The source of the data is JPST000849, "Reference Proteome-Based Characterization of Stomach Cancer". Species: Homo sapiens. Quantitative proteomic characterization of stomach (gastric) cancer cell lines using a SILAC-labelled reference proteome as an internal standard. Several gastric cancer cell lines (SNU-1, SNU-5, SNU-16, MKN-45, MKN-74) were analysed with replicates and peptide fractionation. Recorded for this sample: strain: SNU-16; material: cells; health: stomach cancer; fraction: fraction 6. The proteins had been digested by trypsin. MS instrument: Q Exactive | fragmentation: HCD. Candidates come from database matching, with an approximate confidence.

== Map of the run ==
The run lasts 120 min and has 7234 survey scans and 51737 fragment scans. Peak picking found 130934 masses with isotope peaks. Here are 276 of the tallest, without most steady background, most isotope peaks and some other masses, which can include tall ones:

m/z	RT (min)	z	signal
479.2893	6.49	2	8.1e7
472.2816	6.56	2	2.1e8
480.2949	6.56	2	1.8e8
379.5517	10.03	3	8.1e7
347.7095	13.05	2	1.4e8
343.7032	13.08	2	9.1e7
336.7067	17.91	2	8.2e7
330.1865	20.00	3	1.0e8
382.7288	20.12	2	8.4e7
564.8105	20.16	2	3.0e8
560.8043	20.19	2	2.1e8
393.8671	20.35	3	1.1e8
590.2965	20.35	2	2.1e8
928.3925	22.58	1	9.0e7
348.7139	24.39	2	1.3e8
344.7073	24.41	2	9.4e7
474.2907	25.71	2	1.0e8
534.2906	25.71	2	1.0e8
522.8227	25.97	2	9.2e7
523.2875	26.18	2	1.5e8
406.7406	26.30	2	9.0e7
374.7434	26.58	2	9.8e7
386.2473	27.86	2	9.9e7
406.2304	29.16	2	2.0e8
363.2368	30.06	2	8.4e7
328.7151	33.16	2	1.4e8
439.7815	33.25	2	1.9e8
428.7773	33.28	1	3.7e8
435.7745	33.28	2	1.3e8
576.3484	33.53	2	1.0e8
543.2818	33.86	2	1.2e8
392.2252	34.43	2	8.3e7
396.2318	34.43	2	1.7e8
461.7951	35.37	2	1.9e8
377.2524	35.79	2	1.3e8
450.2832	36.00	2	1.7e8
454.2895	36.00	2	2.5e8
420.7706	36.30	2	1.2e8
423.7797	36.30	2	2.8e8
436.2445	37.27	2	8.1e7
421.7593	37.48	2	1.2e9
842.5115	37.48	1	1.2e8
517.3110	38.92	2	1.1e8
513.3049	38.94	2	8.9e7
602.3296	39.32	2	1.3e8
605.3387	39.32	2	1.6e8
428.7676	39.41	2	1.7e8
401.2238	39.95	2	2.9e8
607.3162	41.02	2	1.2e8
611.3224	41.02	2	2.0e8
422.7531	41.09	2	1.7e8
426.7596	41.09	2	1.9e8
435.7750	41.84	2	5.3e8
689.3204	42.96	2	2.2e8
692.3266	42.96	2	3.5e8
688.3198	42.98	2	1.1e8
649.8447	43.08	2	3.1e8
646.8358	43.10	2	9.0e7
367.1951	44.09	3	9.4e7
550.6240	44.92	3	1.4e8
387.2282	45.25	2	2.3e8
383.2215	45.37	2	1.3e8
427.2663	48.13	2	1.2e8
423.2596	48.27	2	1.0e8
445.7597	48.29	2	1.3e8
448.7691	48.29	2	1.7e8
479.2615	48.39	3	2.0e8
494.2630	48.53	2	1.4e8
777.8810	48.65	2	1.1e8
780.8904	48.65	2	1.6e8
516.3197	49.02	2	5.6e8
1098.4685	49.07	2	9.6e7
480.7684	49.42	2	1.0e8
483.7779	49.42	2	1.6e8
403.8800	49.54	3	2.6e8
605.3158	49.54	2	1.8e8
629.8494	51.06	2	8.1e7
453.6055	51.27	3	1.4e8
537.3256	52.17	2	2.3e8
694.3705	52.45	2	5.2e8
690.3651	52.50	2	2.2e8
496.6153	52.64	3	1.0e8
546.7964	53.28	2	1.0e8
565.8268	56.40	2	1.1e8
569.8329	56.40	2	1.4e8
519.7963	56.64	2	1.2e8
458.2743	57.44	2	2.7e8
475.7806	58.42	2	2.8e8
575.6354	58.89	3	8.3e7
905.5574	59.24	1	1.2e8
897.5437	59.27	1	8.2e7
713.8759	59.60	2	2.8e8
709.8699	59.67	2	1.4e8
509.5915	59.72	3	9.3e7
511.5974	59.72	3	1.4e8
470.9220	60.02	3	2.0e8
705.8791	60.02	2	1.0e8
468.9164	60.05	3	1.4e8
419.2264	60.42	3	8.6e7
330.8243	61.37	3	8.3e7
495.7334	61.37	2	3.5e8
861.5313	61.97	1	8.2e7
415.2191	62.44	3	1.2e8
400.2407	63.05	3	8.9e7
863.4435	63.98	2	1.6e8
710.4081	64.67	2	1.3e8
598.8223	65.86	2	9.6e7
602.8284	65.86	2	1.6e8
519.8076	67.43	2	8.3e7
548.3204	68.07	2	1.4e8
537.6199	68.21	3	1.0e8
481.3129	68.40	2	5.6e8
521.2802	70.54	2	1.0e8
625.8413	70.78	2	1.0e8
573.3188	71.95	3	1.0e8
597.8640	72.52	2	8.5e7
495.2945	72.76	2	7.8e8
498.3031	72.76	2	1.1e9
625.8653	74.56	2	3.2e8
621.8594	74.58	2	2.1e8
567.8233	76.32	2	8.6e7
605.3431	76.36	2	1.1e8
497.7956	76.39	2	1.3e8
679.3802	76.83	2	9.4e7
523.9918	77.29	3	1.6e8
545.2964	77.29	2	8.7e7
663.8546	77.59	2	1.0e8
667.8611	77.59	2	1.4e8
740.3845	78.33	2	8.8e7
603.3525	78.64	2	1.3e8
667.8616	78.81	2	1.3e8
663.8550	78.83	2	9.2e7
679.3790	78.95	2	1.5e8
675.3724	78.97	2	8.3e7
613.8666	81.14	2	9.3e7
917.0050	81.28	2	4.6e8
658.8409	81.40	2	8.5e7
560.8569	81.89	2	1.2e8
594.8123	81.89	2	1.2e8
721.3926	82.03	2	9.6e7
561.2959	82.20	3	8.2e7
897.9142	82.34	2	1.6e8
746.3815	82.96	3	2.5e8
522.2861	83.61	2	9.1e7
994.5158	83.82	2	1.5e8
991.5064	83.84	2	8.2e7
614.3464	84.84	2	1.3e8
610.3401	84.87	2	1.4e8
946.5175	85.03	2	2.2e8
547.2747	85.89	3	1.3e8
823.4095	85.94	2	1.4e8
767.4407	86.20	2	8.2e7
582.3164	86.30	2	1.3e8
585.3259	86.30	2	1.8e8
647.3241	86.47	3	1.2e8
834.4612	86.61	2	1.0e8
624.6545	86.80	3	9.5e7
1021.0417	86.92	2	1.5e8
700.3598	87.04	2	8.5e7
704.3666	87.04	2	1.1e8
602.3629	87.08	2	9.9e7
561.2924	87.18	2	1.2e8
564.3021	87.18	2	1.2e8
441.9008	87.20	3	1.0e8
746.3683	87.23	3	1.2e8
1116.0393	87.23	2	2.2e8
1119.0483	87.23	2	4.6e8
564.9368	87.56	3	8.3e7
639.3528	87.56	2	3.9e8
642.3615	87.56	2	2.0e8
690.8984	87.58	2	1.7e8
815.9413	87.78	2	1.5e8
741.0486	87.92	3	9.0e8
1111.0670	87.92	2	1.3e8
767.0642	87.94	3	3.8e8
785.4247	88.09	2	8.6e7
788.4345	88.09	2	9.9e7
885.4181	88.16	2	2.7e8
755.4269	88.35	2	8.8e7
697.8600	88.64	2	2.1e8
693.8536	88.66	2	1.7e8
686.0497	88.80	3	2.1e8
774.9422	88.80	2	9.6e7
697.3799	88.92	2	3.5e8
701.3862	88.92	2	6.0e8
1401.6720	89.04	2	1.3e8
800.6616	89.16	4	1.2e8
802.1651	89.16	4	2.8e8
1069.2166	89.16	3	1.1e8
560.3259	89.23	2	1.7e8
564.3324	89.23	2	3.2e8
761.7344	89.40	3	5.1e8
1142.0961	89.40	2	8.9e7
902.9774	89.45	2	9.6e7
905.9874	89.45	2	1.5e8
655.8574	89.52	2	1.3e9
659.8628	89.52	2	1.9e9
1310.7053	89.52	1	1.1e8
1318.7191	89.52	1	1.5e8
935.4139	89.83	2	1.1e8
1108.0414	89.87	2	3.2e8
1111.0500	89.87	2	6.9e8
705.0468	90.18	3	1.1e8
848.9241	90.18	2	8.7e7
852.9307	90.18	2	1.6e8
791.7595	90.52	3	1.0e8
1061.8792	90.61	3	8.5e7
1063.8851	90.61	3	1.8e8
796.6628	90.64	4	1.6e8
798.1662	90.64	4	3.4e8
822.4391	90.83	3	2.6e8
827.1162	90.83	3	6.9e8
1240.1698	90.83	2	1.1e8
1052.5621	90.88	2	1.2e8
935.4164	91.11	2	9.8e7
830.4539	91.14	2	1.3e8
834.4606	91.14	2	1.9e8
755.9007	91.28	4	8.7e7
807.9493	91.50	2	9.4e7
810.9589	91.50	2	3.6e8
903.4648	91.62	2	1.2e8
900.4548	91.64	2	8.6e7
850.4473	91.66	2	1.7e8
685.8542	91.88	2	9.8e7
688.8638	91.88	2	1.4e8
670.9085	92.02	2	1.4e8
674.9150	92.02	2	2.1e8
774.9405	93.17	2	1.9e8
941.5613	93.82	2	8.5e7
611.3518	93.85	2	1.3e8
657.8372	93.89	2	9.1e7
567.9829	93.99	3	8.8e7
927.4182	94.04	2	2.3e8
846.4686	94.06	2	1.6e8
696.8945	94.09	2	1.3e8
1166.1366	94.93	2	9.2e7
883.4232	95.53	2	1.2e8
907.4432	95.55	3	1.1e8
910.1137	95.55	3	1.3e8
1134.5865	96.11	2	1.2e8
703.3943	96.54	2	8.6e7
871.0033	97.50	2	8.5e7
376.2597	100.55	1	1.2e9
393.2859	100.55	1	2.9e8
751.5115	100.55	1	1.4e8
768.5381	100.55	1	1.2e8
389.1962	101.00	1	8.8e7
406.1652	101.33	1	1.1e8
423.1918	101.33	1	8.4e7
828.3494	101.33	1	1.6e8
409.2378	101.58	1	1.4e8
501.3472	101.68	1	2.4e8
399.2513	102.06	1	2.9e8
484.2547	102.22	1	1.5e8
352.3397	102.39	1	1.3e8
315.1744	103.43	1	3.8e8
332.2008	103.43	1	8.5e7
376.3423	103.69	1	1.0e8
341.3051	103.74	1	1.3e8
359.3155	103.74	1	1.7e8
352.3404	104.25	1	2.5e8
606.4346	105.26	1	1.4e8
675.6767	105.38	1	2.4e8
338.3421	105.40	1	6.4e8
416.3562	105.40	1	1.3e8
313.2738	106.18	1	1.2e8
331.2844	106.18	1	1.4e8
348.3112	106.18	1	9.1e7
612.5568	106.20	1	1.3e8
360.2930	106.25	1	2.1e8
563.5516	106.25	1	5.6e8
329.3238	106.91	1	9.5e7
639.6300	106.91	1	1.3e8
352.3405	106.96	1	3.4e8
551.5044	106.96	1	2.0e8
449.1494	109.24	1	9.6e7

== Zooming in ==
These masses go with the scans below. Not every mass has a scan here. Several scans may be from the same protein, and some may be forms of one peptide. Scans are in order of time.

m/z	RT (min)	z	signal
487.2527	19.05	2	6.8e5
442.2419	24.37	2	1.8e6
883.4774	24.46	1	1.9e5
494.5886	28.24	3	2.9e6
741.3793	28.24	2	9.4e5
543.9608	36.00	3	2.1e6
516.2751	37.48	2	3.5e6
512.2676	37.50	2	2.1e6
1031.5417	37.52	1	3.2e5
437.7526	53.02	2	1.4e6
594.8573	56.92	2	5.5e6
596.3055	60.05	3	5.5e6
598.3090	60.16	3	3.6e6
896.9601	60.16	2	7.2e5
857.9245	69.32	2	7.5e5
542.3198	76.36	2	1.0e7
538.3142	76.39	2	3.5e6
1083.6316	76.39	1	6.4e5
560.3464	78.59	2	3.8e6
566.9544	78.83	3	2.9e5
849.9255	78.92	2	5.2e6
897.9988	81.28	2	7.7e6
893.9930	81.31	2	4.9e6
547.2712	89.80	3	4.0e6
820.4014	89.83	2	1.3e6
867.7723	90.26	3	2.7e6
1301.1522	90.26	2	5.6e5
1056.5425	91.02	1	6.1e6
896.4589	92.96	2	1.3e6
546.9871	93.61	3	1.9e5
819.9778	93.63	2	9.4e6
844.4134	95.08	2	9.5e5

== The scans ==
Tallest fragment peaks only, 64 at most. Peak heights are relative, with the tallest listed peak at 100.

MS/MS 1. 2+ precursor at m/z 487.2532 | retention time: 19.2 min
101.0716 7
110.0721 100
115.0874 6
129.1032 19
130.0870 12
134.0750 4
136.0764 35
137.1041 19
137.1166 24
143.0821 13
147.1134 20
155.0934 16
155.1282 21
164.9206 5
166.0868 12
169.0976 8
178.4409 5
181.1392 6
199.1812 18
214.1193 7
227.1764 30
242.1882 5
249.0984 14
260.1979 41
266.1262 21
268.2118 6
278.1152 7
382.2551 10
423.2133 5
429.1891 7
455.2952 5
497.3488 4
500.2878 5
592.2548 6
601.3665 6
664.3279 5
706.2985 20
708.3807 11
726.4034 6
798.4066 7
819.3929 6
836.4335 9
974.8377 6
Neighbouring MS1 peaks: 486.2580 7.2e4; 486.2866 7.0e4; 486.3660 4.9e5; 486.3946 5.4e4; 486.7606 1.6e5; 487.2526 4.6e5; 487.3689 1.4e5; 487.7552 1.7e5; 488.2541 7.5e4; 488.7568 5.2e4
Putative peptide: HQYYNLK(+8)
Reliability: 0.99
Labelled peaks: [(110.0721, "immonium H"), (136.0764, "immonium Y"), (137.1166, "y1-H2O"), (266.1262, "b2"), (155.1282, "y1"), (706.2985, "b5"), (249.0984, "b2-NH3"), (708.3807, "y5"), (382.2551, "y3"), (836.4335, "y6"), (429.1891, "b3"), (278.1152, "int. YN"), (101.0716, "immonium Q"), (268.2118, "y2"), (592.2548, "b4")]

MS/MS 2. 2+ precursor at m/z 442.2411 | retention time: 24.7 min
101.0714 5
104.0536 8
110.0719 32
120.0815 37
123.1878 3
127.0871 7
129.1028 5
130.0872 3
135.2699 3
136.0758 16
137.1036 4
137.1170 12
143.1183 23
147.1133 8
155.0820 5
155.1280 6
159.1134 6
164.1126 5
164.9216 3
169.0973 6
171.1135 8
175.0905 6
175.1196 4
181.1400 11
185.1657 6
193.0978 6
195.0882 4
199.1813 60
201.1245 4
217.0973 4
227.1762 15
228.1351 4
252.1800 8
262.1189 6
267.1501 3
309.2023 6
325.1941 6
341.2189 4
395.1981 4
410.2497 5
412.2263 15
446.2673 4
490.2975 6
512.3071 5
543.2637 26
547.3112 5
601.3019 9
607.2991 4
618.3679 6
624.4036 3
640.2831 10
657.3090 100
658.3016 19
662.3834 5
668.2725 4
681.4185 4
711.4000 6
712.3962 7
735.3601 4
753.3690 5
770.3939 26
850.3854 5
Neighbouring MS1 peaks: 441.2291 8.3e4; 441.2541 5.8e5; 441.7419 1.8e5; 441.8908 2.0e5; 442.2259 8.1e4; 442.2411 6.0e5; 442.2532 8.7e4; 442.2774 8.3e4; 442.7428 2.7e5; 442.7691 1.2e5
Putative peptide: ILNMSSGR(+6)
Reliability: 0.99
Labelled peaks: [(657.3090, "y6"), (199.1813, "a2"), (770.3939, "y7"), (543.2637, "y5"), (227.1762, "b2"), (412.2263, "y4"), (181.1400, "y1"), (640.2831, "y6-NH3"), (104.0536, "immonium M"), (325.1941, "y3"), (164.1126, "y1-NH3"), (753.3690, "y7-NH3"), (395.1981, "y4-NH3"), (341.2189, "b3"), (228.1351, "int. LN")]

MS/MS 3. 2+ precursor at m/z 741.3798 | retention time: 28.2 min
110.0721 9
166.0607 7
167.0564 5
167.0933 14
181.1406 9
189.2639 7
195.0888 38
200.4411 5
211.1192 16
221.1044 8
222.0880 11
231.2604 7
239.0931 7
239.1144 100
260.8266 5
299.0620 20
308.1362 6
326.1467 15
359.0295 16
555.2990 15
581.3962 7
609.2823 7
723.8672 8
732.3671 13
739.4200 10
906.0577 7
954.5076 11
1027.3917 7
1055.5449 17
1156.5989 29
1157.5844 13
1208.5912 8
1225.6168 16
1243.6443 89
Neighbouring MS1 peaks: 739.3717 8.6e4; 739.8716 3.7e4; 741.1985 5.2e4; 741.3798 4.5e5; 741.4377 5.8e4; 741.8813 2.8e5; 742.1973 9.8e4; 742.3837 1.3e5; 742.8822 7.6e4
Putative peptide: THSTTSQAISVGMR(+6)
Reliability: 0.99
Labelled peaks: [(239.1144, "b2"), (1243.6443, "y12"), (1156.5989, "y11"), (1055.5449, "y10"), (1225.6168, "y12-H2O"), (211.1192, "a2"), (326.1467, "b3"), (555.2990, "y5"), (732.3671, "precursor-H2O++"), (954.5076, "y9"), (739.4200, "y7"), (181.1406, "y1"), (110.0721, "immonium H"), (221.1044, "b2-H2O"), (308.1362, "b3-H2O")]

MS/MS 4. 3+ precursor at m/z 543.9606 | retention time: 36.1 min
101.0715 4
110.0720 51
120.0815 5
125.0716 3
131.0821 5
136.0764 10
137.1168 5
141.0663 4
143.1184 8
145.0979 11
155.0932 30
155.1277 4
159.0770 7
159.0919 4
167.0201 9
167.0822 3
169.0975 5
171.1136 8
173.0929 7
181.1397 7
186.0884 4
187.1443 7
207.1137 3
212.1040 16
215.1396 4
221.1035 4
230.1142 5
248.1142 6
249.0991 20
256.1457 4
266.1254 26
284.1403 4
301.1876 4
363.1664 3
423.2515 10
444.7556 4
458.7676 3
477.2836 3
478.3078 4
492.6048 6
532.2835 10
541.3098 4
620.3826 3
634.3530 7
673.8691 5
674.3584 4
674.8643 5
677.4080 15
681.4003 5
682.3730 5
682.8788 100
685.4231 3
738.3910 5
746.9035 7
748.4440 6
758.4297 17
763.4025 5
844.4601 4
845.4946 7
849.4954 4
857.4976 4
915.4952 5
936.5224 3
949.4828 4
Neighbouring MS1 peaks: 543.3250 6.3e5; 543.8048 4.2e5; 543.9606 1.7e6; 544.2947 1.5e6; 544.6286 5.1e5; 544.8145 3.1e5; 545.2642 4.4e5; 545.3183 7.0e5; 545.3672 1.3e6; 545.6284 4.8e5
Putative peptide: HQPWQSPER(+6)PLSR(+6)
Reliability: 0.99
Labelled peaks: [(682.8788, "y11++"), (110.0720, "immonium H"), (266.1254, "b2"), (249.0991, "b2-NH3"), (181.1397, "y1"), (746.9035, "y12++"), (634.3530, "y10++"), (248.1142, "b2-H2O"), (738.3910, "y12-NH3++"), (673.8691, "y11-H2O++"), (101.0715, "immonium Q"), (478.3078, "y4"), (849.4954, "y7-NH3"), (284.1403, "int. PW"), (256.1457, "int. PW-CO"), (541.3098, "y9++"), (159.0919, "immonium W"), (477.2836, "y8++")]

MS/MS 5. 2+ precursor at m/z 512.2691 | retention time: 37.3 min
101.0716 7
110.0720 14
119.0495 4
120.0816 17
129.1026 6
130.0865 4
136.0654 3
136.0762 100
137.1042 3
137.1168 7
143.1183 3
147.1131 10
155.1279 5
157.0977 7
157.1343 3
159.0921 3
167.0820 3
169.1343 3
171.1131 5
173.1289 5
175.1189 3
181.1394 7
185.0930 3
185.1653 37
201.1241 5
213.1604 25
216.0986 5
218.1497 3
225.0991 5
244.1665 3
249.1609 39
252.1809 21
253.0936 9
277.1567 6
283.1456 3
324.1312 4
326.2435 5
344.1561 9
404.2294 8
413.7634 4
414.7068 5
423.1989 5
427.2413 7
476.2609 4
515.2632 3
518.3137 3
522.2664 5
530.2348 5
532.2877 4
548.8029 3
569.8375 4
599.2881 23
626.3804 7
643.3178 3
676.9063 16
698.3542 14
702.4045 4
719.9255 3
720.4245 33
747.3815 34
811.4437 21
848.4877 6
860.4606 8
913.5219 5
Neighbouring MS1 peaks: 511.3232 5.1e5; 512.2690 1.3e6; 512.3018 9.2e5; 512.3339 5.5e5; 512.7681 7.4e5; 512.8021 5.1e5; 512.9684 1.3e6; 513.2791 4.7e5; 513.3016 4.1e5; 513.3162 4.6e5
Putative peptide: YLSQQWAK
Reliability: 0.99
Labelled peaks: [(136.0762, "immonium Y"), (249.1609, "a2"), (747.3815, "y6"), (147.1131, "y1"), (344.1561, "int. SQQ"), (860.4606, "y7"), (404.2294, "y3"), (101.0716, "immonium Q"), (277.1567, "b2"), (129.1026, "y1-H2O"), (530.2348, "int. SQQW"), (201.1241, "y2-NH3"), (130.0865, "y1-NH3"), (532.2877, "y4"), (159.0921, "immonium W"), (515.2632, "y4-NH3"), (218.1497, "y2"), (643.3178, "y5-NH3")]

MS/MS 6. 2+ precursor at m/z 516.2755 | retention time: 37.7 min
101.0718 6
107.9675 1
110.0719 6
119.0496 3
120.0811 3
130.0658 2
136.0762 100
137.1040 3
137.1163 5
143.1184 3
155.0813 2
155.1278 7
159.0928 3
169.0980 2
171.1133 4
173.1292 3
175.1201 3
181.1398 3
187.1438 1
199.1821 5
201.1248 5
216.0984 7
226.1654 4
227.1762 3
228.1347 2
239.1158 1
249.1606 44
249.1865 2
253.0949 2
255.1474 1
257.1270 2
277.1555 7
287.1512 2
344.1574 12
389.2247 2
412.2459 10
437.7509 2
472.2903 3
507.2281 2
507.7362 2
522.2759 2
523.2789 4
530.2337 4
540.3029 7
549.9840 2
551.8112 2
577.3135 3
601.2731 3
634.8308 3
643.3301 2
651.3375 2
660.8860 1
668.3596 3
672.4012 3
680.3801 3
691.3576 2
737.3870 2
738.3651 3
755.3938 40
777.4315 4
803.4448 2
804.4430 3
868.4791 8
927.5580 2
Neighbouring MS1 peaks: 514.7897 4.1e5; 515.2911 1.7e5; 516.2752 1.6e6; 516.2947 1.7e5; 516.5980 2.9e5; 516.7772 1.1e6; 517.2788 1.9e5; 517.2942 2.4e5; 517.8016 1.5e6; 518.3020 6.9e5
Against scan 5, the neutral mass is about 8.01 Da heavier. The peaks in common include that scan's b2. Shifted by that mass: scan 5's y1 to 155.1278, y2 to 226.1654, y3 to 412.2459, y4 to 540.3029, y6 to 755.3938.
Putative peptide: YLSQQWAK(+8)
Reliability: 0.99
Labelled peaks: [(136.0762, "immonium Y"), (249.1606, "a2"), (755.3938, "y6"), (344.1574, "int. SQQ"), (412.2459, "y3"), (868.4791, "y7"), (155.1278, "y1"), (540.3029, "y4"), (277.1555, "b2"), (216.0984, "int. SQ"), (101.0718, "immonium Q"), (201.1248, "int. LS"), (137.1163, "y1-H2O"), (226.1654, "y2"), (530.2337, "int. SQQW"), (523.2789, "y4-NH3"), (159.0928, "immonium W"), (668.3596, "y5"), (173.1292, "int. LS-CO"), (738.3651, "y6-NH3"), (257.1270, "int. QQ"), (651.3375, "y5-NH3"), (737.3870, "y6-H2O")]

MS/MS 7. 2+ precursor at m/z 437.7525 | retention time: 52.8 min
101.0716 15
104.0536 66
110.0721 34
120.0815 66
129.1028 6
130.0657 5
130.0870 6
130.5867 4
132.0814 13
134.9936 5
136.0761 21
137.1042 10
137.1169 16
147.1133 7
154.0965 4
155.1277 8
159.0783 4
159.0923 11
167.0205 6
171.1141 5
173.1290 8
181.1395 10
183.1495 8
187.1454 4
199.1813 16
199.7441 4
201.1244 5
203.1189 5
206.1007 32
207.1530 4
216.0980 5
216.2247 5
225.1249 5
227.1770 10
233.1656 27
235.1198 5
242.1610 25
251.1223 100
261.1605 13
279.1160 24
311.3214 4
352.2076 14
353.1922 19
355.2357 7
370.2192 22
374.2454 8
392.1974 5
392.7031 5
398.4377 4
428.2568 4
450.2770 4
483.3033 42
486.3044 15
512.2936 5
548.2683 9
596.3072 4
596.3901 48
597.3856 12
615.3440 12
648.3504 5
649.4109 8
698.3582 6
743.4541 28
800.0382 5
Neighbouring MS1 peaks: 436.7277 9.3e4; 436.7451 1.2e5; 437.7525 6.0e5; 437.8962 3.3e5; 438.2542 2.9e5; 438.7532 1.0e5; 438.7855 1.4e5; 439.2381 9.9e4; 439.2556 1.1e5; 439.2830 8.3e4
Putative peptide: MFILQSK(+8)
Reliability: 0.50
Other possibilities: MFLIQSK(+8), probability 0.50
I/L variants: identical fragment masses.
Labelled peaks under the best match: [(251.1223, "a2"), (120.0815, "immonium F"), (104.0536, "immonium M"), (596.3901, "y5"), (483.3033, "y4"), (743.4541, "y6"), (233.1656, "int. FI-CO"), (242.1610, "y2"), (279.1160, "b2"), (370.2192, "y3"), (353.1922, "y3-NH3"), (137.1169, "y1-H2O"), (199.1813, "int. IL-CO"), (101.0716, "immonium Q"), (352.2076, "y3-H2O"), (261.1605, "int. FI"), (615.3440, "b5-H2O"), (227.1770, "int. IL"), (155.1277, "y1"), (374.2454, "int. FIL"), (355.2357, "int. ILQ"), (216.0980, "int. QS"), (392.1974, "b3")]

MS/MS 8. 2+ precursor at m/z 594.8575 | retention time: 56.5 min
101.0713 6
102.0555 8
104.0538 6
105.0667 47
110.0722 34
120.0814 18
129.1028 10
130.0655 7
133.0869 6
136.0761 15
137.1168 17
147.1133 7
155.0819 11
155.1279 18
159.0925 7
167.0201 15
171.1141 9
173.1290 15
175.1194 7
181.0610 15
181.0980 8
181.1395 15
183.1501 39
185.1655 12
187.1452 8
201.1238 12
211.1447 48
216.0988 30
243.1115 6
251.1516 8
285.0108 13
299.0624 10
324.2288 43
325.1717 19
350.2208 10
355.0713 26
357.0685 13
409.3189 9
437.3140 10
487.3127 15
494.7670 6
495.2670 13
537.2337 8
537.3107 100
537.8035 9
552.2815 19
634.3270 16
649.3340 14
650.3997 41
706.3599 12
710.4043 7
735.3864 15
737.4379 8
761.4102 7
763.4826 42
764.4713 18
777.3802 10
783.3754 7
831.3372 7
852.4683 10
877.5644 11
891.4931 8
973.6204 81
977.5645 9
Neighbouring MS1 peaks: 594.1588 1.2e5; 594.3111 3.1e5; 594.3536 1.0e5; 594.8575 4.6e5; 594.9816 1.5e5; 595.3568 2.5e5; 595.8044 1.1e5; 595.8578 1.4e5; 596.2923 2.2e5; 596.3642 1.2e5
Putative peptide: SQPLLIPTTGR(+6)
Reliability: 0.99
Labelled peaks: [(537.3107, "y5"), (973.6204, "y9"), (324.2288, "int. PLL"), (763.4826, "y7"), (650.3997, "y6"), (216.0988, "b2"), (487.3127, "y9++"), (181.1395, "y1"), (437.3140, "int. PLLI"), (101.0713, "immonium Q")]

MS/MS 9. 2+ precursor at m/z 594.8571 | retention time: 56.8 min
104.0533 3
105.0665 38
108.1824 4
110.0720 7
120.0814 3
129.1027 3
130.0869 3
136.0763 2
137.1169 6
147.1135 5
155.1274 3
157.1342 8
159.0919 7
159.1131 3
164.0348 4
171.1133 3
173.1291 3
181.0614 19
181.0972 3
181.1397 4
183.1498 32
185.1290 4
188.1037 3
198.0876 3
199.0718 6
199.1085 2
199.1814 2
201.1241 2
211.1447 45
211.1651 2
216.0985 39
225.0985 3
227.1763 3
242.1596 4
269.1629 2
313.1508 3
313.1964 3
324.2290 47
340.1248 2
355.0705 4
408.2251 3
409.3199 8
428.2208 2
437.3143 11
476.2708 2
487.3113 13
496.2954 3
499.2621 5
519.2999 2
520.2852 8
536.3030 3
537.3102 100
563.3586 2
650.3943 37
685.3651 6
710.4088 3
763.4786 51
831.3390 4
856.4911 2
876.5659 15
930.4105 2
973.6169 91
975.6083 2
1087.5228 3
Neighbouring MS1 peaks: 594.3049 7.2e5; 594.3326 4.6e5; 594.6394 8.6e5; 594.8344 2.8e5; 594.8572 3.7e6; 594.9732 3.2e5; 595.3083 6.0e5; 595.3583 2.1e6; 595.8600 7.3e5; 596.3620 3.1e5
The same precursor as scan 8 and at about the same time. Shared peaks include scan 8's b2, y1, y5, y6, y7, y9 and y9++.
Putative peptide: SQPLLIPTTGR(+6)
Reliability: 0.99
Labelled peaks: [(537.3102, "y5"), (973.6169, "y9"), (763.4786, "y7"), (324.2290, "int. PLL"), (211.1447, "int. PL"), (216.0985, "b2"), (650.3943, "y6"), (183.1498, "int. PL-CO"), (876.5659, "y8"), (487.3113, "y9++"), (437.3143, "int. PLLI"), (520.2852, "y5-NH3"), (199.0718, "b2-NH3"), (181.1397, "y1"), (313.1508, "b3"), (171.1133, "int. PT-CO"), (188.1037, "a2"), (181.0972, "int. PT-H2O"), (198.0876, "b2-H2O"), (408.2251, "b4-H2O"), (227.1763, "int. LL"), (199.1814, "int. LL-CO"), (199.1085, "int. PT"), (519.2999, "y5-H2O")]

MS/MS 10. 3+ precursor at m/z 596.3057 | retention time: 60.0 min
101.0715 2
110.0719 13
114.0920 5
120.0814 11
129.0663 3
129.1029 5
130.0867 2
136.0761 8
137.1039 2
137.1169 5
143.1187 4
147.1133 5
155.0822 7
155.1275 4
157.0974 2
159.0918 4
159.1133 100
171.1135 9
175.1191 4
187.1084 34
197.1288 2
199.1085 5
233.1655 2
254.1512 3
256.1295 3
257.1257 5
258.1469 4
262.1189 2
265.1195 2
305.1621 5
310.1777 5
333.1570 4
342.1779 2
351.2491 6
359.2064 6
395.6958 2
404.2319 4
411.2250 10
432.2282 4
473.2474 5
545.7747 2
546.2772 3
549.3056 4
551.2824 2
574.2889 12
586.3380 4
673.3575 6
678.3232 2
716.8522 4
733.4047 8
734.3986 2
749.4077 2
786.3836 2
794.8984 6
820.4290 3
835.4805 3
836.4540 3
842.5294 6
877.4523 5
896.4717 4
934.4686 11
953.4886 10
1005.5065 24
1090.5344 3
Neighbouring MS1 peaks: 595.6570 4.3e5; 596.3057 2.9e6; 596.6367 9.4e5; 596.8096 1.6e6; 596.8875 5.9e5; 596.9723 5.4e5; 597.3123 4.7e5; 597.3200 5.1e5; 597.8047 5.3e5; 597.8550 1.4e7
Putative peptide: TPGVVENHGYFLNPSR
Reliability: 0.90
Labelled peaks: [(110.0719, "immonium H"), (120.0814, "immonium F"), (953.4886, "y8"), (171.1135, "a2"), (136.0761, "immonium Y"), (733.4047, "y6"), (359.2064, "y3"), (794.8984, "y14++"), (473.2474, "y4"), (199.1085, "b2"), (896.4717, "y7"), (586.3380, "y5"), (716.8522, "y12++"), (175.1191, "y1"), (256.1295, "b3"), (1090.5344, "y9"), (254.1512, "int. PGV"), (546.2772, "y9++ M+1"), (342.1779, "y3-NH3"), (786.3836, "y14-NH3++"), (545.7747, "y9++")]

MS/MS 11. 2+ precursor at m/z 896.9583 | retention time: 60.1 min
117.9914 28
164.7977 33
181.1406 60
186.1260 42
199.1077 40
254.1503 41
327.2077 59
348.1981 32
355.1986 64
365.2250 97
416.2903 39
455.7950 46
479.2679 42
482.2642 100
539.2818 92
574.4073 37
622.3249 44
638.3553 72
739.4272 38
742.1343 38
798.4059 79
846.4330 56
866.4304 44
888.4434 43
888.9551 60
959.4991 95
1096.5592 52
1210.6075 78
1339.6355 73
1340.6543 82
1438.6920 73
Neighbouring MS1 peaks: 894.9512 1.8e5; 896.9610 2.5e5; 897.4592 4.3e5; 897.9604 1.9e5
Compared with scan 10, this peptide measures about 6.01 Da heavier. Shared peaks include scan 10's b2. Shifted by that mass: scan 10's y6 to 739.4272, y8 to 959.4991, y9 to 1096.5592.
Putative peptide: TPGVVENHGYFLNPSR(+6)
Reliability: 0.99
Labelled peaks: [(482.2642, "int. PGVVE"), (365.2250, "y3"), (959.4991, "y8"), (1210.6075, "y10"), (1339.6355, "y11"), (1438.6920, "y12"), (355.1986, "b4"), (181.1406, "y1"), (846.4330, "y15++"), (1096.5592, "y9"), (888.4434, "precursor-NH3++"), (479.2679, "y4"), (254.1503, "int. PGV"), (199.1077, "b2"), (739.4272, "y6"), (348.1981, "y3-NH3")]

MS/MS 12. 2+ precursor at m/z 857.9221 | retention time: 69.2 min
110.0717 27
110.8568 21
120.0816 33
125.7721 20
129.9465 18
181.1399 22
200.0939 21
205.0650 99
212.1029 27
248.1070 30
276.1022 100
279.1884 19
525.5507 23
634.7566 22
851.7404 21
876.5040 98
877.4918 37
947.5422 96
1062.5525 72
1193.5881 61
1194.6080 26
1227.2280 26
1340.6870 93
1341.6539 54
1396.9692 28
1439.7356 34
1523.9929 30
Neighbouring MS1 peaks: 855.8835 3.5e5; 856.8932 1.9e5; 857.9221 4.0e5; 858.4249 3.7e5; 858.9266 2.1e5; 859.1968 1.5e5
Putative peptide: M(ox)GAVFMDAPVSGGVGAAR(+6)
Reliability: 0.90
Labelled peaks: [(276.1022, "b3"), (205.0650, "b2"), (876.5040, "y10"), (947.5422, "y11"), (1340.6870, "y14"), (1439.7356, "y15"), (120.0816, "immonium F"), (248.1070, "a3"), (212.1029, "b3-CH4SO"), (181.1399, "y1")]

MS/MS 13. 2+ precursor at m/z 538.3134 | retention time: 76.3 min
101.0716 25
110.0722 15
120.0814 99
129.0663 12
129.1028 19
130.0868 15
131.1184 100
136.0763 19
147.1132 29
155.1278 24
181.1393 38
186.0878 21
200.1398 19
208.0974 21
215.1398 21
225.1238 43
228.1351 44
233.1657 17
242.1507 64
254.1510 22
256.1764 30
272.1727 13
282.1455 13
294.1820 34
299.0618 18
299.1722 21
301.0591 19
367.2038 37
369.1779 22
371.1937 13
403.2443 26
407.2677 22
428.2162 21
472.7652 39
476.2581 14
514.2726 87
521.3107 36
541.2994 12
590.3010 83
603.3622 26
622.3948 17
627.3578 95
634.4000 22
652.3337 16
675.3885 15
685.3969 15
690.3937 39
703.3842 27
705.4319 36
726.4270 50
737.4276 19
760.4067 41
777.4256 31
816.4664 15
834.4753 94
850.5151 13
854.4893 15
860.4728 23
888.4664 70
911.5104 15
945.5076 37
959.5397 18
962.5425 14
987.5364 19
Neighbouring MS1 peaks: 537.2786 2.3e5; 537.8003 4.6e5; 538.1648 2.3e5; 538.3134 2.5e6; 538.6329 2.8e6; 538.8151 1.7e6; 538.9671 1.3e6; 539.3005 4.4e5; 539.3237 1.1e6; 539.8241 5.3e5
Putative peptide: LQEALNLFK
Reliability: 0.99
Labelled peaks: [(120.0814, "immonium F"), (834.4753, "y7"), (242.1507, "b2"), (225.1238, "b2-NH3"), (472.7652, "y8-H2O++"), (945.5076, "y8-NH3"), (705.4319, "y6"), (521.3107, "y4"), (294.1820, "y2"), (147.1132, "y1"), (101.0716, "immonium Q"), (407.2677, "y3"), (634.4000, "y5"), (299.1722, "int. ALN"), (428.2162, "int. EALN"), (129.1028, "y1-H2O"), (652.3337, "b6-NH3"), (911.5104, "b8-H2O"), (130.0868, "y1-NH3"), (816.4664, "y7-H2O"), (962.5425, "y8"), (371.1937, "b3")]

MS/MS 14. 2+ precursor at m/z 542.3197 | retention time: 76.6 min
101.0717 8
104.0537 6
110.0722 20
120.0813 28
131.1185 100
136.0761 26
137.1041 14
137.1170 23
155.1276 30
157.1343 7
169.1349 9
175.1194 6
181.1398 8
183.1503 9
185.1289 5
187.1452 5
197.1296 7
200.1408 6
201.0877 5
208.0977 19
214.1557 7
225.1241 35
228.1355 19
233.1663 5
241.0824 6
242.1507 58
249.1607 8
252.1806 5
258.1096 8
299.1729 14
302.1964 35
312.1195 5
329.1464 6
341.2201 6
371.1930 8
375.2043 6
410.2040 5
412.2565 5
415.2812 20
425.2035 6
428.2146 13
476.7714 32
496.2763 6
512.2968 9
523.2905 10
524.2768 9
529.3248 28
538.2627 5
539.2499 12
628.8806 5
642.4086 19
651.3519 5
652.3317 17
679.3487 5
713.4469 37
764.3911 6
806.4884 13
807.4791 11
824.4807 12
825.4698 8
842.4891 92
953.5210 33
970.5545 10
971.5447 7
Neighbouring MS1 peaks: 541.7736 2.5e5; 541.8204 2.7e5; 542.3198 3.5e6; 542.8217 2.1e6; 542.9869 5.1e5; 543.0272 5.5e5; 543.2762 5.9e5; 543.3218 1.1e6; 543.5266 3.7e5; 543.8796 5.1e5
Against scan 13, this peptide measures about 8.01 Da heavier. Recurring here: scan 13's b2 and b3. Shifted by that mass: that scan's y1 to 155.1276, y2 to 302.1964, y3 to 415.2812, y4 to 529.3248, y5 to 642.4086.
Putative peptide: LQEALNLFK(+8)
Reliability: 0.99
Labelled peaks: [(842.4891, "y7"), (242.1507, "b2"), (713.4469, "y6"), (225.1241, "b2-NH3"), (302.1964, "y2"), (953.5210, "y8-NH3"), (476.7714, "y8-H2O++"), (155.1276, "y1"), (120.0813, "immonium F"), (529.3248, "y4"), (137.1170, "y1-H2O"), (415.2812, "y3"), (228.1355, "int. LN"), (642.4086, "y5"), (652.3317, "b6-NH3"), (299.1729, "int. ALN"), (428.2146, "int. EALN"), (824.4807, "y7-H2O"), (970.5545, "y8"), (512.2968, "y4-NH3"), (371.1930, "b3"), (258.1096, "int. QE"), (101.0717, "immonium Q"), (825.4698, "y7-NH3"), (214.1557, "a2"), (157.1343, "int. AL-CO"), (329.1464, "int. QEA"), (200.1408, "int. LN-CO"), (341.2201, "int. LNL"), (375.2043, "int. NLF"), (425.2035, "b4-NH3"), (201.0877, "int. EA"), (412.2565, "int. ALNL"), (651.3519, "b6-H2O"), (185.1289, "int. AL")]

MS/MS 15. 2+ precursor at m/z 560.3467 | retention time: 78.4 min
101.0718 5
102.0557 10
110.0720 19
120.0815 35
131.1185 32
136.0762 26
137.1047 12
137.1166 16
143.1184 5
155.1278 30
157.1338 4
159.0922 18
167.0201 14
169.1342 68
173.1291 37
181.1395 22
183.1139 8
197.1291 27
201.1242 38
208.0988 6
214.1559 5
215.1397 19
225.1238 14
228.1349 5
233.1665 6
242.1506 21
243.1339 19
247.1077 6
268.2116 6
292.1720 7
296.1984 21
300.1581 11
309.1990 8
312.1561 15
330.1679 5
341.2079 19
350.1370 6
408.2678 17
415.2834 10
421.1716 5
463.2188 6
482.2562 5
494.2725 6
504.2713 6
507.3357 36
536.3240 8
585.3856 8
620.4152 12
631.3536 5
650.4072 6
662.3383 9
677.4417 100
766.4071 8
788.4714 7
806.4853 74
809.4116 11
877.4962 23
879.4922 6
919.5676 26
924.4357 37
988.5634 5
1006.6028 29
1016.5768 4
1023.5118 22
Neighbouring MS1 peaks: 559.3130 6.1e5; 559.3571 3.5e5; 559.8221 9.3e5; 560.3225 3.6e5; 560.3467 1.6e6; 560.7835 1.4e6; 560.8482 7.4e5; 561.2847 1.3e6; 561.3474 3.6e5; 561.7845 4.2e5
Putative peptide: LSLEGIVVQR(+6)
Reliability: 0.99
Labelled peaks: [(677.4417, "y6"), (806.4853, "y7"), (201.1242, "b2"), (173.1291, "a2"), (507.3357, "y4"), (1006.6028, "y9"), (919.5676, "y8"), (181.1395, "y1"), (296.1984, "b3-H2O"), (215.1397, "int. LE-CO"), (243.1339, "int. LE"), (408.2678, "y3"), (312.1561, "int. SLE-H2O"), (225.1238, "int. LE-H2O"), (620.4152, "y5"), (300.1581, "int. LEG"), (102.0557, "immonium E"), (183.1139, "b2-H2O"), (309.1990, "y2"), (788.4714, "y7-H2O"), (292.1720, "y2-NH3"), (101.0718, "immonium Q"), (228.1349, "int. VQ"), (330.1679, "int. SLE")]

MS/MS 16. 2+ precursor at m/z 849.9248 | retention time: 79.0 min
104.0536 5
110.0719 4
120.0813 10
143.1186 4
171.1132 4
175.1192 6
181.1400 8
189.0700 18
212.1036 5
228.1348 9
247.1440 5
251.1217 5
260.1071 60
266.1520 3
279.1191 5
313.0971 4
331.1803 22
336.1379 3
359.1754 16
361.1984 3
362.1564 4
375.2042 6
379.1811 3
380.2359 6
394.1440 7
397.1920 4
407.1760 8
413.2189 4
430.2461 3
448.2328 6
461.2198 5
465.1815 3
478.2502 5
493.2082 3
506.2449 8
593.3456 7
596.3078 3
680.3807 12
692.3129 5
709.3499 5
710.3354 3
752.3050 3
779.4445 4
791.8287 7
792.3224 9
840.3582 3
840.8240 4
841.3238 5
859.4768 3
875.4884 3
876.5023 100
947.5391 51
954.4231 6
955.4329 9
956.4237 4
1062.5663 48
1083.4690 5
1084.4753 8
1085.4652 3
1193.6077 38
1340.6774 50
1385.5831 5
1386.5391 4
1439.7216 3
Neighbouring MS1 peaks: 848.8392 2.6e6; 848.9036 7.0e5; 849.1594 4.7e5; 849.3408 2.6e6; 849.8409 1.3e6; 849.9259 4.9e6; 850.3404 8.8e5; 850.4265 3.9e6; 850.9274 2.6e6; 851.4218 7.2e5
Against scan 12, this peptide measures about 15.99 Da lighter. The peaks in common include scan 12's y1, y10, y11 and y14. Shifted by that mass: scan 12's b2 to 189.0700, b3 to 260.1071.
Putative peptide: MGAVFMDAPVSGGVGAAR(+6)
Reliability: 0.99
Labelled peaks: [(876.5023, "y10"), (260.1071, "b3"), (947.5391, "y11"), (1340.6774, "y14"), (1062.5663, "y12"), (1193.6077, "y13"), (331.1803, "a4"), (189.0700, "b2"), (359.1754, "b4"), (680.3807, "y8"), (120.0813, "immonium F"), (228.1348, "int. GAV"), (506.2449, "b5"), (181.1400, "y1"), (593.3456, "y7"), (394.1440, "int. FMD"), (380.2359, "y4"), (375.2042, "int. GAVF"), (478.2502, "a5"), (251.1217, "int. FM-CO"), (279.1191, "int. FM"), (247.1440, "int. VF"), (104.0536, "immonium M"), (779.4445, "y9"), (143.1186, "int. AV-CO"), (171.1132, "int. AV"), (430.2461, "y10-NH3++"), (465.1815, "int. FMDA"), (859.4768, "y10-NH3")]

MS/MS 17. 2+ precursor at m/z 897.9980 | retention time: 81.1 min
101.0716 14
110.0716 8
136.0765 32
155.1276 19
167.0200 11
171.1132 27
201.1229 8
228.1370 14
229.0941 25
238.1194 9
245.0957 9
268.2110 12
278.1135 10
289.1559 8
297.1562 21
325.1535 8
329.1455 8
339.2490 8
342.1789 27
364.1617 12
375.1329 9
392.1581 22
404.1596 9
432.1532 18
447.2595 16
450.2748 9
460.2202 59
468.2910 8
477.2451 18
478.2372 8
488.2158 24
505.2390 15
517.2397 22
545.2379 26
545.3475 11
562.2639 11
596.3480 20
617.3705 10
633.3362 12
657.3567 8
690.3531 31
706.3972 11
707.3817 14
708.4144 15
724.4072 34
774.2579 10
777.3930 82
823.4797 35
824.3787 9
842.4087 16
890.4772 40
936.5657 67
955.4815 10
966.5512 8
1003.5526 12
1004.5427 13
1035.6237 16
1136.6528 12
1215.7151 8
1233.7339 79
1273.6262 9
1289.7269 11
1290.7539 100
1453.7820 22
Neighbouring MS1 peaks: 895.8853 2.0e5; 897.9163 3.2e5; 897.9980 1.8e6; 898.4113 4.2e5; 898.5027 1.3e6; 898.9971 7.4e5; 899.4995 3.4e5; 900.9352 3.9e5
Putative peptide: LGGNYGPTVLVQQEALK(+8)
Reliability: 0.99
Labelled peaks: [(1290.7539, "y12"), (1233.7339, "y11"), (936.5657, "y8"), (823.4797, "y7"), (724.4072, "y6"), (136.0765, "immonium Y"), (171.1132, "b2"), (342.1789, "b4"), (545.2379, "b6-NH3"), (229.0941, "int. GGN"), (488.2158, "b5-NH3"), (392.1581, "int. GGNY"), (596.3480, "y5"), (155.1276, "y1"), (477.2451, "a5"), (1035.6237, "y9"), (842.4087, "b9-NH3"), (505.2390, "b5"), (101.0716, "immonium Q"), (707.3817, "y6-NH3"), (228.1370, "b3"), (268.2110, "y2"), (706.3972, "y6-H2O"), (562.2639, "b6"), (617.3705, "y11++"), (955.4815, "b10-NH3"), (278.1135, "int. NY"), (450.2748, "y4-H2O"), (339.2490, "y3"), (1215.7151, "y11-H2O"), (201.1229, "int. TV"), (325.1535, "b4-NH3"), (329.1455, "int. QEA"), (468.2910, "y4")]

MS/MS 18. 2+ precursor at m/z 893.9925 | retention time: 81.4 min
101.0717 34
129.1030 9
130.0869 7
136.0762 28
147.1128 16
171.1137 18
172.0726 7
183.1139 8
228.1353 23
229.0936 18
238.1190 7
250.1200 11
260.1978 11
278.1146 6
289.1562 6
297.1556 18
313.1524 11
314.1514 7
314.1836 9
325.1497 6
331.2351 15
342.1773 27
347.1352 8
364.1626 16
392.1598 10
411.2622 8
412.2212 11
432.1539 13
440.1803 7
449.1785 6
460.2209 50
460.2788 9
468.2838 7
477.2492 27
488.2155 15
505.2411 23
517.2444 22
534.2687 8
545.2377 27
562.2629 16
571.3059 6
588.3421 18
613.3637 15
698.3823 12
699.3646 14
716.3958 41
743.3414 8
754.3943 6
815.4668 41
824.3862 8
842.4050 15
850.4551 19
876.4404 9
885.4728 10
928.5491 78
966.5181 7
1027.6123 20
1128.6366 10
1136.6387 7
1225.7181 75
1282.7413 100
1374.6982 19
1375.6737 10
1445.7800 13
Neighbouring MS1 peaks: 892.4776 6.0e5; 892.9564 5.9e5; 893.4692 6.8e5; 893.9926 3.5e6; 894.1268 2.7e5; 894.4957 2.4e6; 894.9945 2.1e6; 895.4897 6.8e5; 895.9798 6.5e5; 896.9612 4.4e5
Compared with scan 17, this peptide measures about 8.01 Da lighter. Shared peaks include that scan's b2, b3, b4, b5 and b6. Moved by the same mass: scan 17's y1 to 147.1128, y2 to 260.1978, y3 to 331.2351, y4 to 460.2788, y5 to 588.3421.
Putative peptide: LGGNYGPTVLVQQEALK
Reliability: 0.99
Labelled peaks: [(1282.7413, "y12"), (928.5491, "y8"), (1225.7181, "y11"), (716.3958, "y6"), (815.4668, "y7"), (101.0717, "immonium Q"), (136.0762, "immonium Y"), (477.2492, "a5"), (342.1773, "b4"), (545.2377, "b6-NH3"), (228.1353, "b3"), (505.2411, "b5"), (1027.6123, "y9"), (171.1137, "b2"), (229.0936, "int. GGN"), (588.3421, "y5"), (147.1128, "y1"), (562.2629, "b6"), (488.2155, "b5-NH3"), (613.3637, "y11++"), (331.2351, "y3"), (842.4050, "b9-NH3"), (699.3646, "y6-NH3"), (698.3823, "y6-H2O"), (250.1200, "int. NY-CO"), (260.1978, "y2"), (392.1598, "int. GGNY"), (885.4728, "precursor-NH3++"), (129.1030, "y1-H2O"), (314.1836, "a4"), (460.2788, "y4"), (534.2687, "a6"), (411.2622, "int. PTVL"), (743.3414, "b8-NH3"), (172.0726, "int. GN"), (130.0869, "y1-NH3"), (325.1497, "b4-NH3"), (571.3059, "y5-NH3"), (278.1146, "int. NY")]

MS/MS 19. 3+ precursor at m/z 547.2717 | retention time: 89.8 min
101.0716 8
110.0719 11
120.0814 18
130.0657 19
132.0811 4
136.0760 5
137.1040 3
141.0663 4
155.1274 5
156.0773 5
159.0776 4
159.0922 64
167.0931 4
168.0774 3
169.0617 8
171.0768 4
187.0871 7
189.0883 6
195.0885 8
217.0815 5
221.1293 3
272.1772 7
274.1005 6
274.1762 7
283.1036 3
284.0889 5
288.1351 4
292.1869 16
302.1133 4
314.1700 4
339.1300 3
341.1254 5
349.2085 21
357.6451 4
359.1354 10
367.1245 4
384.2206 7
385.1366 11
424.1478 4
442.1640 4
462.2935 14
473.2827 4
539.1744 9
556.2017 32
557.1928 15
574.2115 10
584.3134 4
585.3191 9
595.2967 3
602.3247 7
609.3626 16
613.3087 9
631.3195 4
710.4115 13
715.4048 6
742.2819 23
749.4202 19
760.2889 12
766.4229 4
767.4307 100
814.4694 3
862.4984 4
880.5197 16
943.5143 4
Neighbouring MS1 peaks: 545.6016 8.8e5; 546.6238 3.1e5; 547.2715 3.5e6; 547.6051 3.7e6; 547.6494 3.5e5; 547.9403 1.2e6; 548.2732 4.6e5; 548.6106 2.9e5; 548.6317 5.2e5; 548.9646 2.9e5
Putative peptide: QGDTGDWIGTFLGHK(+8)
Reliability: 0.99
Labelled peaks: [(767.4307, "y7"), (159.0922, "immonium W"), (556.2017, "b6-H2O"), (742.2819, "b7-H2O"), (349.2085, "y3"), (749.4202, "y7-H2O"), (120.0814, "immonium F"), (880.5197, "y8"), (292.1869, "y2"), (609.3626, "y5"), (462.2935, "y4"), (710.4115, "y6"), (760.2889, "b7"), (110.0719, "immonium H"), (385.1366, "b4-NH3"), (574.2115, "b6"), (359.1354, "int. GDW"), (195.0885, "int. GH"), (101.0716, "a1"), (169.0617, "b2-NH3"), (274.1762, "y2-H2O"), (384.2206, "y7++"), (189.0883, "int. DT-CO"), (155.1274, "y1"), (284.0889, "b3-NH3"), (217.0815, "int. DT"), (302.1133, "int. DW"), (167.0931, "int. GH-CO"), (159.0776, "int. TG"), (862.4984, "y8-H2O"), (141.0663, "int. TG-H2O"), (283.1036, "b3-H2O"), (168.0774, "b2-H2O")]

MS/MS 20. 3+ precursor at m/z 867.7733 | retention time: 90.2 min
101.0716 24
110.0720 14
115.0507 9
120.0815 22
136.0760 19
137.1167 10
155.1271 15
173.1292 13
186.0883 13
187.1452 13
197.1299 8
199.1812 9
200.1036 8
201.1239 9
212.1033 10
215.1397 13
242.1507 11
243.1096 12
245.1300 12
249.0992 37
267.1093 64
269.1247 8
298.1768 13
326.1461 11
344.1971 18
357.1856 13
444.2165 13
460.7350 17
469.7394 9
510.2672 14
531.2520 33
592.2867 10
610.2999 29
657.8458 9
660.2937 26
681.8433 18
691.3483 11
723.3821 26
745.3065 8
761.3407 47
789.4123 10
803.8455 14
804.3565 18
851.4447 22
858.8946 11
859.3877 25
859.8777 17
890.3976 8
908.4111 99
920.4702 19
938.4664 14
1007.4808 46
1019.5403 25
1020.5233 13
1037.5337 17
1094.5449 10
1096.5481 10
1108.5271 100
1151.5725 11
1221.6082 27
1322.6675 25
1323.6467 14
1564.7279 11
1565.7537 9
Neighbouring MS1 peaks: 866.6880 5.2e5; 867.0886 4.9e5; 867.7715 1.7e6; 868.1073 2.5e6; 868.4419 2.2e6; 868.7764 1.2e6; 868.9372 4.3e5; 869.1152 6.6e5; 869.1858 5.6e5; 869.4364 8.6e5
Putative peptide: EHPFVLQSVGGQTLTVFTESSSDK(+8)
Reliability: 0.99
Labelled peaks: [(1108.5271, "y10"), (908.4111, "y8"), (267.1093, "b2"), (761.3407, "y7"), (1007.4808, "y9"), (249.0992, "b2-H2O"), (531.2520, "y5"), (610.2999, "b5"), (1221.6082, "y11"), (660.2937, "y6"), (723.3821, "b6"), (1322.6675, "y12"), (1019.5403, "b9-H2O"), (101.0716, "immonium Q"), (120.0815, "immonium F"), (851.4447, "b7"), (920.4702, "b8-H2O"), (344.1971, "int. PFV"), (681.8433, "b13-H2O++"), (1037.5337, "b9"), (460.7350, "b8-H2O++"), (155.1271, "y1"), (110.0720, "immonium H"), (938.4664, "b8"), (510.2672, "b9-H2O++"), (186.0883, "int. GQ"), (444.2165, "y4"), (187.1452, "int. TL-CO"), (1020.5233, "b9-NH3"), (173.1292, "int. TV-CO"), (357.1856, "y3"), (215.1397, "int. TL"), (245.1300, "int. PF"), (243.1096, "int. GGQ"), (242.1507, "int. LQ"), (1151.5725, "b11"), (137.1167, "y1-H2O"), (592.2867, "b5-H2O"), (789.4123, "b15-NH3++"), (115.0507, "int. GG"), (201.1239, "int. TV"), (469.7394, "b8++"), (890.3976, "y8-H2O"), (197.1299, "int. TL-H2O")]

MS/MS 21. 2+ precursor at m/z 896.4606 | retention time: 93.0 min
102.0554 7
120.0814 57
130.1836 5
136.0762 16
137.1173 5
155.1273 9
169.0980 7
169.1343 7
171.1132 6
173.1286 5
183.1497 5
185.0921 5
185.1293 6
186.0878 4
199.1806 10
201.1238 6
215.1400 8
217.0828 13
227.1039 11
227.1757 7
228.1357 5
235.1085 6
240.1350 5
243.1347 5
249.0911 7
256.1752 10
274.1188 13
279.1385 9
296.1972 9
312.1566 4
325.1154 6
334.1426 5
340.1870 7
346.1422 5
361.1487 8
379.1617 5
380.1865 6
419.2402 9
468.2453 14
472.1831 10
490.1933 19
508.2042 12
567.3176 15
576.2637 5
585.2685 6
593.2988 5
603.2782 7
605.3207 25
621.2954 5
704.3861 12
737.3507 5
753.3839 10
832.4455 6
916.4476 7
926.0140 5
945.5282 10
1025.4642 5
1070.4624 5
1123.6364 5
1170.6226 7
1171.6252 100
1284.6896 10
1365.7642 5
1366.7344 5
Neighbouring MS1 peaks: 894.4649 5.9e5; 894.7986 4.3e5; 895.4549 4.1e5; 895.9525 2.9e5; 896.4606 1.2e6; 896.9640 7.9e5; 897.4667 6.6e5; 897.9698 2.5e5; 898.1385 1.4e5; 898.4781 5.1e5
Putative peptide: GSFSEIPELQVWYTK(+8)
Reliability: 0.99
Labelled peaks: [(1171.6252, "y9"), (120.0814, "immonium F"), (605.3207, "y4"), (490.1933, "b5-H2O"), (136.0762, "immonium Y"), (567.3176, "int. PELQV"), (468.2453, "int. PELQ"), (217.0828, "int. SE"), (274.1188, "b3-H2O"), (704.3861, "y5"), (508.2042, "b5"), (227.1039, "int. PE"), (256.1752, "y2"), (945.5282, "y7"), (419.2402, "y3"), (155.1273, "y1"), (215.1400, "int. EI-CO"), (361.1487, "b4-H2O"), (340.1870, "int. EIP"), (603.2782, "b6-H2O"), (102.0554, "immonium E"), (235.1085, "int. SF"), (832.4455, "y6"), (137.1173, "y1-H2O"), (379.1617, "b4"), (243.1347, "int. EI"), (228.1357, "int. QV")]

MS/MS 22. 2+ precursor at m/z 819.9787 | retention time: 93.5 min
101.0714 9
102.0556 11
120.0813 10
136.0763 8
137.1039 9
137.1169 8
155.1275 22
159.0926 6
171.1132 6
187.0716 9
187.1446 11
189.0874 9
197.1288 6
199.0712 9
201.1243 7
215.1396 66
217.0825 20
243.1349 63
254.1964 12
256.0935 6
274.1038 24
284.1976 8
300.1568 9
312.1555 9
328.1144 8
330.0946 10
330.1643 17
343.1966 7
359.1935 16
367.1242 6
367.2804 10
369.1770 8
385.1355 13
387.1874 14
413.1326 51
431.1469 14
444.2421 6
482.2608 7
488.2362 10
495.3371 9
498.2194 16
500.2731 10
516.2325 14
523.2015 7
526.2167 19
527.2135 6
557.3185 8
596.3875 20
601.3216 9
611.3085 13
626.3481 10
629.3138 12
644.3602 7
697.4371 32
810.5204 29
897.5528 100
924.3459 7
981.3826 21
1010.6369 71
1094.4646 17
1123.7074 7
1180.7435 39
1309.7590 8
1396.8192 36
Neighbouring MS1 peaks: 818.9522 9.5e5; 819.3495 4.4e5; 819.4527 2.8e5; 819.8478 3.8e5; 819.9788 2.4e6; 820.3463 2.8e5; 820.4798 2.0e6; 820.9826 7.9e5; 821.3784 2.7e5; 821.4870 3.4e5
Putative peptide: IESEGLLSLTTQLVK(+8)
Reliability: 0.99
Labelled peaks: [(897.5528, "y8"), (1010.6369, "y9"), (215.1396, "a2"), (243.1349, "b2"), (1180.7435, "y11"), (1396.8192, "y13"), (697.4371, "y6"), (810.5204, "y7"), (274.1038, "int. SEG"), (155.1275, "y1"), (596.3875, "y5"), (217.0825, "int. ES"), (330.1643, "b3"), (498.2194, "b5-H2O"), (387.1874, "int. SEGL"), (516.2325, "b5"), (611.3085, "b6-H2O"), (629.3138, "b6"), (254.1964, "y2"), (102.0556, "immonium E"), (488.2362, "a5"), (367.2804, "y3"), (300.1568, "int. EGL"), (187.0716, "int. EG"), (312.1555, "b3-H2O"), (189.0874, "int. ES-CO"), (101.0714, "immonium Q"), (199.0712, "int. ES-H2O"), (601.3216, "a6"), (495.3371, "y4"), (284.1976, "int. GLL"), (137.1169, "y1-H2O"), (201.1243, "int. LS"), (343.1966, "int. TQL"), (171.1132, "int. GL"), (256.0935, "int. SEG-H2O")]

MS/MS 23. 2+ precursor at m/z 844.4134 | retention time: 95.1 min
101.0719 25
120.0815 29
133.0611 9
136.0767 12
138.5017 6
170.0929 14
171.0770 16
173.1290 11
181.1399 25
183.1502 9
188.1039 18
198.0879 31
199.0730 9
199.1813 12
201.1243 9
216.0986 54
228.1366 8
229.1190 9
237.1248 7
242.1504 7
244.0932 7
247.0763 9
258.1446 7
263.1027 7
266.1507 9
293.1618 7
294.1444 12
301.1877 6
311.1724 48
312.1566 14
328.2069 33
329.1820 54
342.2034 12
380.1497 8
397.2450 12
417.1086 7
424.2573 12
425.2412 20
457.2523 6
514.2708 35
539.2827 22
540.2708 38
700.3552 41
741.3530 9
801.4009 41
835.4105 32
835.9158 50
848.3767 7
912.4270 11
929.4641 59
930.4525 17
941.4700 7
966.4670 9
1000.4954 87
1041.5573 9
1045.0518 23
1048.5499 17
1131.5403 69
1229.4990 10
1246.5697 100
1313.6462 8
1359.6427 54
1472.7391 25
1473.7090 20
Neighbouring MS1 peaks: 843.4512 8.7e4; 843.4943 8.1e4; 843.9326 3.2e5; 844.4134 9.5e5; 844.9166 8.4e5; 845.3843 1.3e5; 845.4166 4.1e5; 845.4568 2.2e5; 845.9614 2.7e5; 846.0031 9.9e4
Putative peptide: QSLLDMAQTWGEFR(+6)
Reliability: 0.99
Labelled peaks: [(1246.5697, "y10"), (1000.4954, "y8"), (1131.5403, "y9"), (929.4641, "y7"), (216.0986, "b2"), (1359.6427, "y11"), (329.1820, "b3"), (835.9158, "precursor-NH3++"), (311.1724, "b3-H2O"), (700.3552, "y5"), (801.4009, "y6"), (540.2708, "b5-NH3"), (514.2708, "y4"), (328.2069, "y2"), (835.4105, "precursor-H2O++"), (198.0879, "b2-H2O"), (120.0815, "immonium F"), (101.0719, "a1"), (181.1399, "y1"), (1472.7391, "y12"), (539.2827, "b5-H2O"), (425.2412, "b4-NH3"), (188.1039, "a2"), (312.1566, "b3-NH3"), (342.2034, "int. LLD"), (424.2573, "b4-H2O"), (173.1290, "int. SL-CO"), (912.4270, "y7-NH3"), (199.0730, "b2-NH3"), (229.1190, "int. LD"), (247.0763, "int. DM"), (741.3530, "b7-H2O"), (201.1243, "int. SL"), (457.2523, "y3"), (301.1877, "a3")]

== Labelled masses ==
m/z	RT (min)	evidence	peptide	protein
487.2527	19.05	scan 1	HQYYNLK(+8)	GTF2F2
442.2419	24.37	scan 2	ILNMSSGR(+6)	HIBADH
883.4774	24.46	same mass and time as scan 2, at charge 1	ILNMSSGR(+6)	HIBADH
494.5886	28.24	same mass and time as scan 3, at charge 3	THSTTSQAISVGMR(+6)	ELAC2
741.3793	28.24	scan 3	THSTTSQAISVGMR(+6)	ELAC2
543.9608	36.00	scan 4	HQPWQSPER(+6)PLSR(+6)	ELAC2
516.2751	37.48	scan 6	YLSQQWAK(+8)	GTF2F2
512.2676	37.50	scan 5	YLSQQWAK	GTF2F2
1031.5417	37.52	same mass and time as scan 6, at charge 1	YLSQQWAK(+8)	GTF2F2
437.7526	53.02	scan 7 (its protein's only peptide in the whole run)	MFILQSK(+8) (I or L uncertain)	DPP10 (or a close relative) (rests on one peptide)
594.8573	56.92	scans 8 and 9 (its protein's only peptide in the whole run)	SQPLLIPTTGR(+6)	GRB7 (rests on one peptide)
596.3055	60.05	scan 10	TPGVVENHGYFLNPSR	UBE4A
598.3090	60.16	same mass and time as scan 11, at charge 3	TPGVVENHGYFLNPSR(+6)	UBE4A
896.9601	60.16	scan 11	TPGVVENHGYFLNPSR(+6)	UBE4A
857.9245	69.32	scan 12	M(ox)GAVFMDAPVSGGVGAAR(+6)	HIBADH
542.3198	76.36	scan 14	LQEALNLFK(+8)	GNAS
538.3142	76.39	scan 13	LQEALNLFK	GNAS
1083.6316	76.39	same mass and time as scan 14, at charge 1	LQEALNLFK(+8)	GNAS
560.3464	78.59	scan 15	LSLEGIVVQR(+6)	GTF2F2
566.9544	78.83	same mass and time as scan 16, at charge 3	MGAVFMDAPVSGGVGAAR(+6)	HIBADH
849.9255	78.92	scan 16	MGAVFMDAPVSGGVGAAR(+6)	HIBADH
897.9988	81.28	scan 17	LGGNYGPTVLVQQEALK(+8)	BCAT2
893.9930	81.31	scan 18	LGGNYGPTVLVQQEALK	BCAT2
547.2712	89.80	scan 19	QGDTGDWIGTFLGHK(+8)	STRAP
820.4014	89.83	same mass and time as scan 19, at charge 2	QGDTGDWIGTFLGHK(+8)	STRAP
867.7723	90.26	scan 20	EHPFVLQSVGGQTLTVFTESSSDK(+8)	GTF2F2
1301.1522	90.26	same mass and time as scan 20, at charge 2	EHPFVLQSVGGQTLTVFTESSSDK(+8)	GTF2F2
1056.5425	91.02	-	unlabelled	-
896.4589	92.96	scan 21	GSFSEIPELQVWYTK(+8)	GALC
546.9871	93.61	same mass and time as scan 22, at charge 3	IESEGLLSLTTQLVK(+8)	MRPS27
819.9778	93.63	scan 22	IESEGLLSLTTQLVK(+8)	MRPS27
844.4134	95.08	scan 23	QSLLDMAQTWGEFR(+6)	BCAT2

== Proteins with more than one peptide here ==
- Scans 1, 5, 6, 15 and 20: 4 peptides of General transcription factor IIF subunit 2 (GTF2F2, P13984). These scans cover residues 26-33, 80-113 and 194-200 of its 249 residues.
- Scans 2, 12 and 16: 2 peptides of 3-hydroxyisobutyrate dehydrogenase, mitochondrial (HIBADH, P31937). These scans cover residues 150-167 and 243-250 of its 336 residues.
- Scans 3 and 4: 2 peptides of Zinc phosphodiesterase ELAC protein 2 (ELAC2, Q9BQ52). These scans cover residues 194-206 and 701-714 of its 826 residues.
- Scans 17, 18 and 23: 2 peptides of Branched-chain-amino-acid aminotransferase, mitochondrial (BCAT2, O15382). These scans cover residues 230-246 and 299-312 of its 392 residues.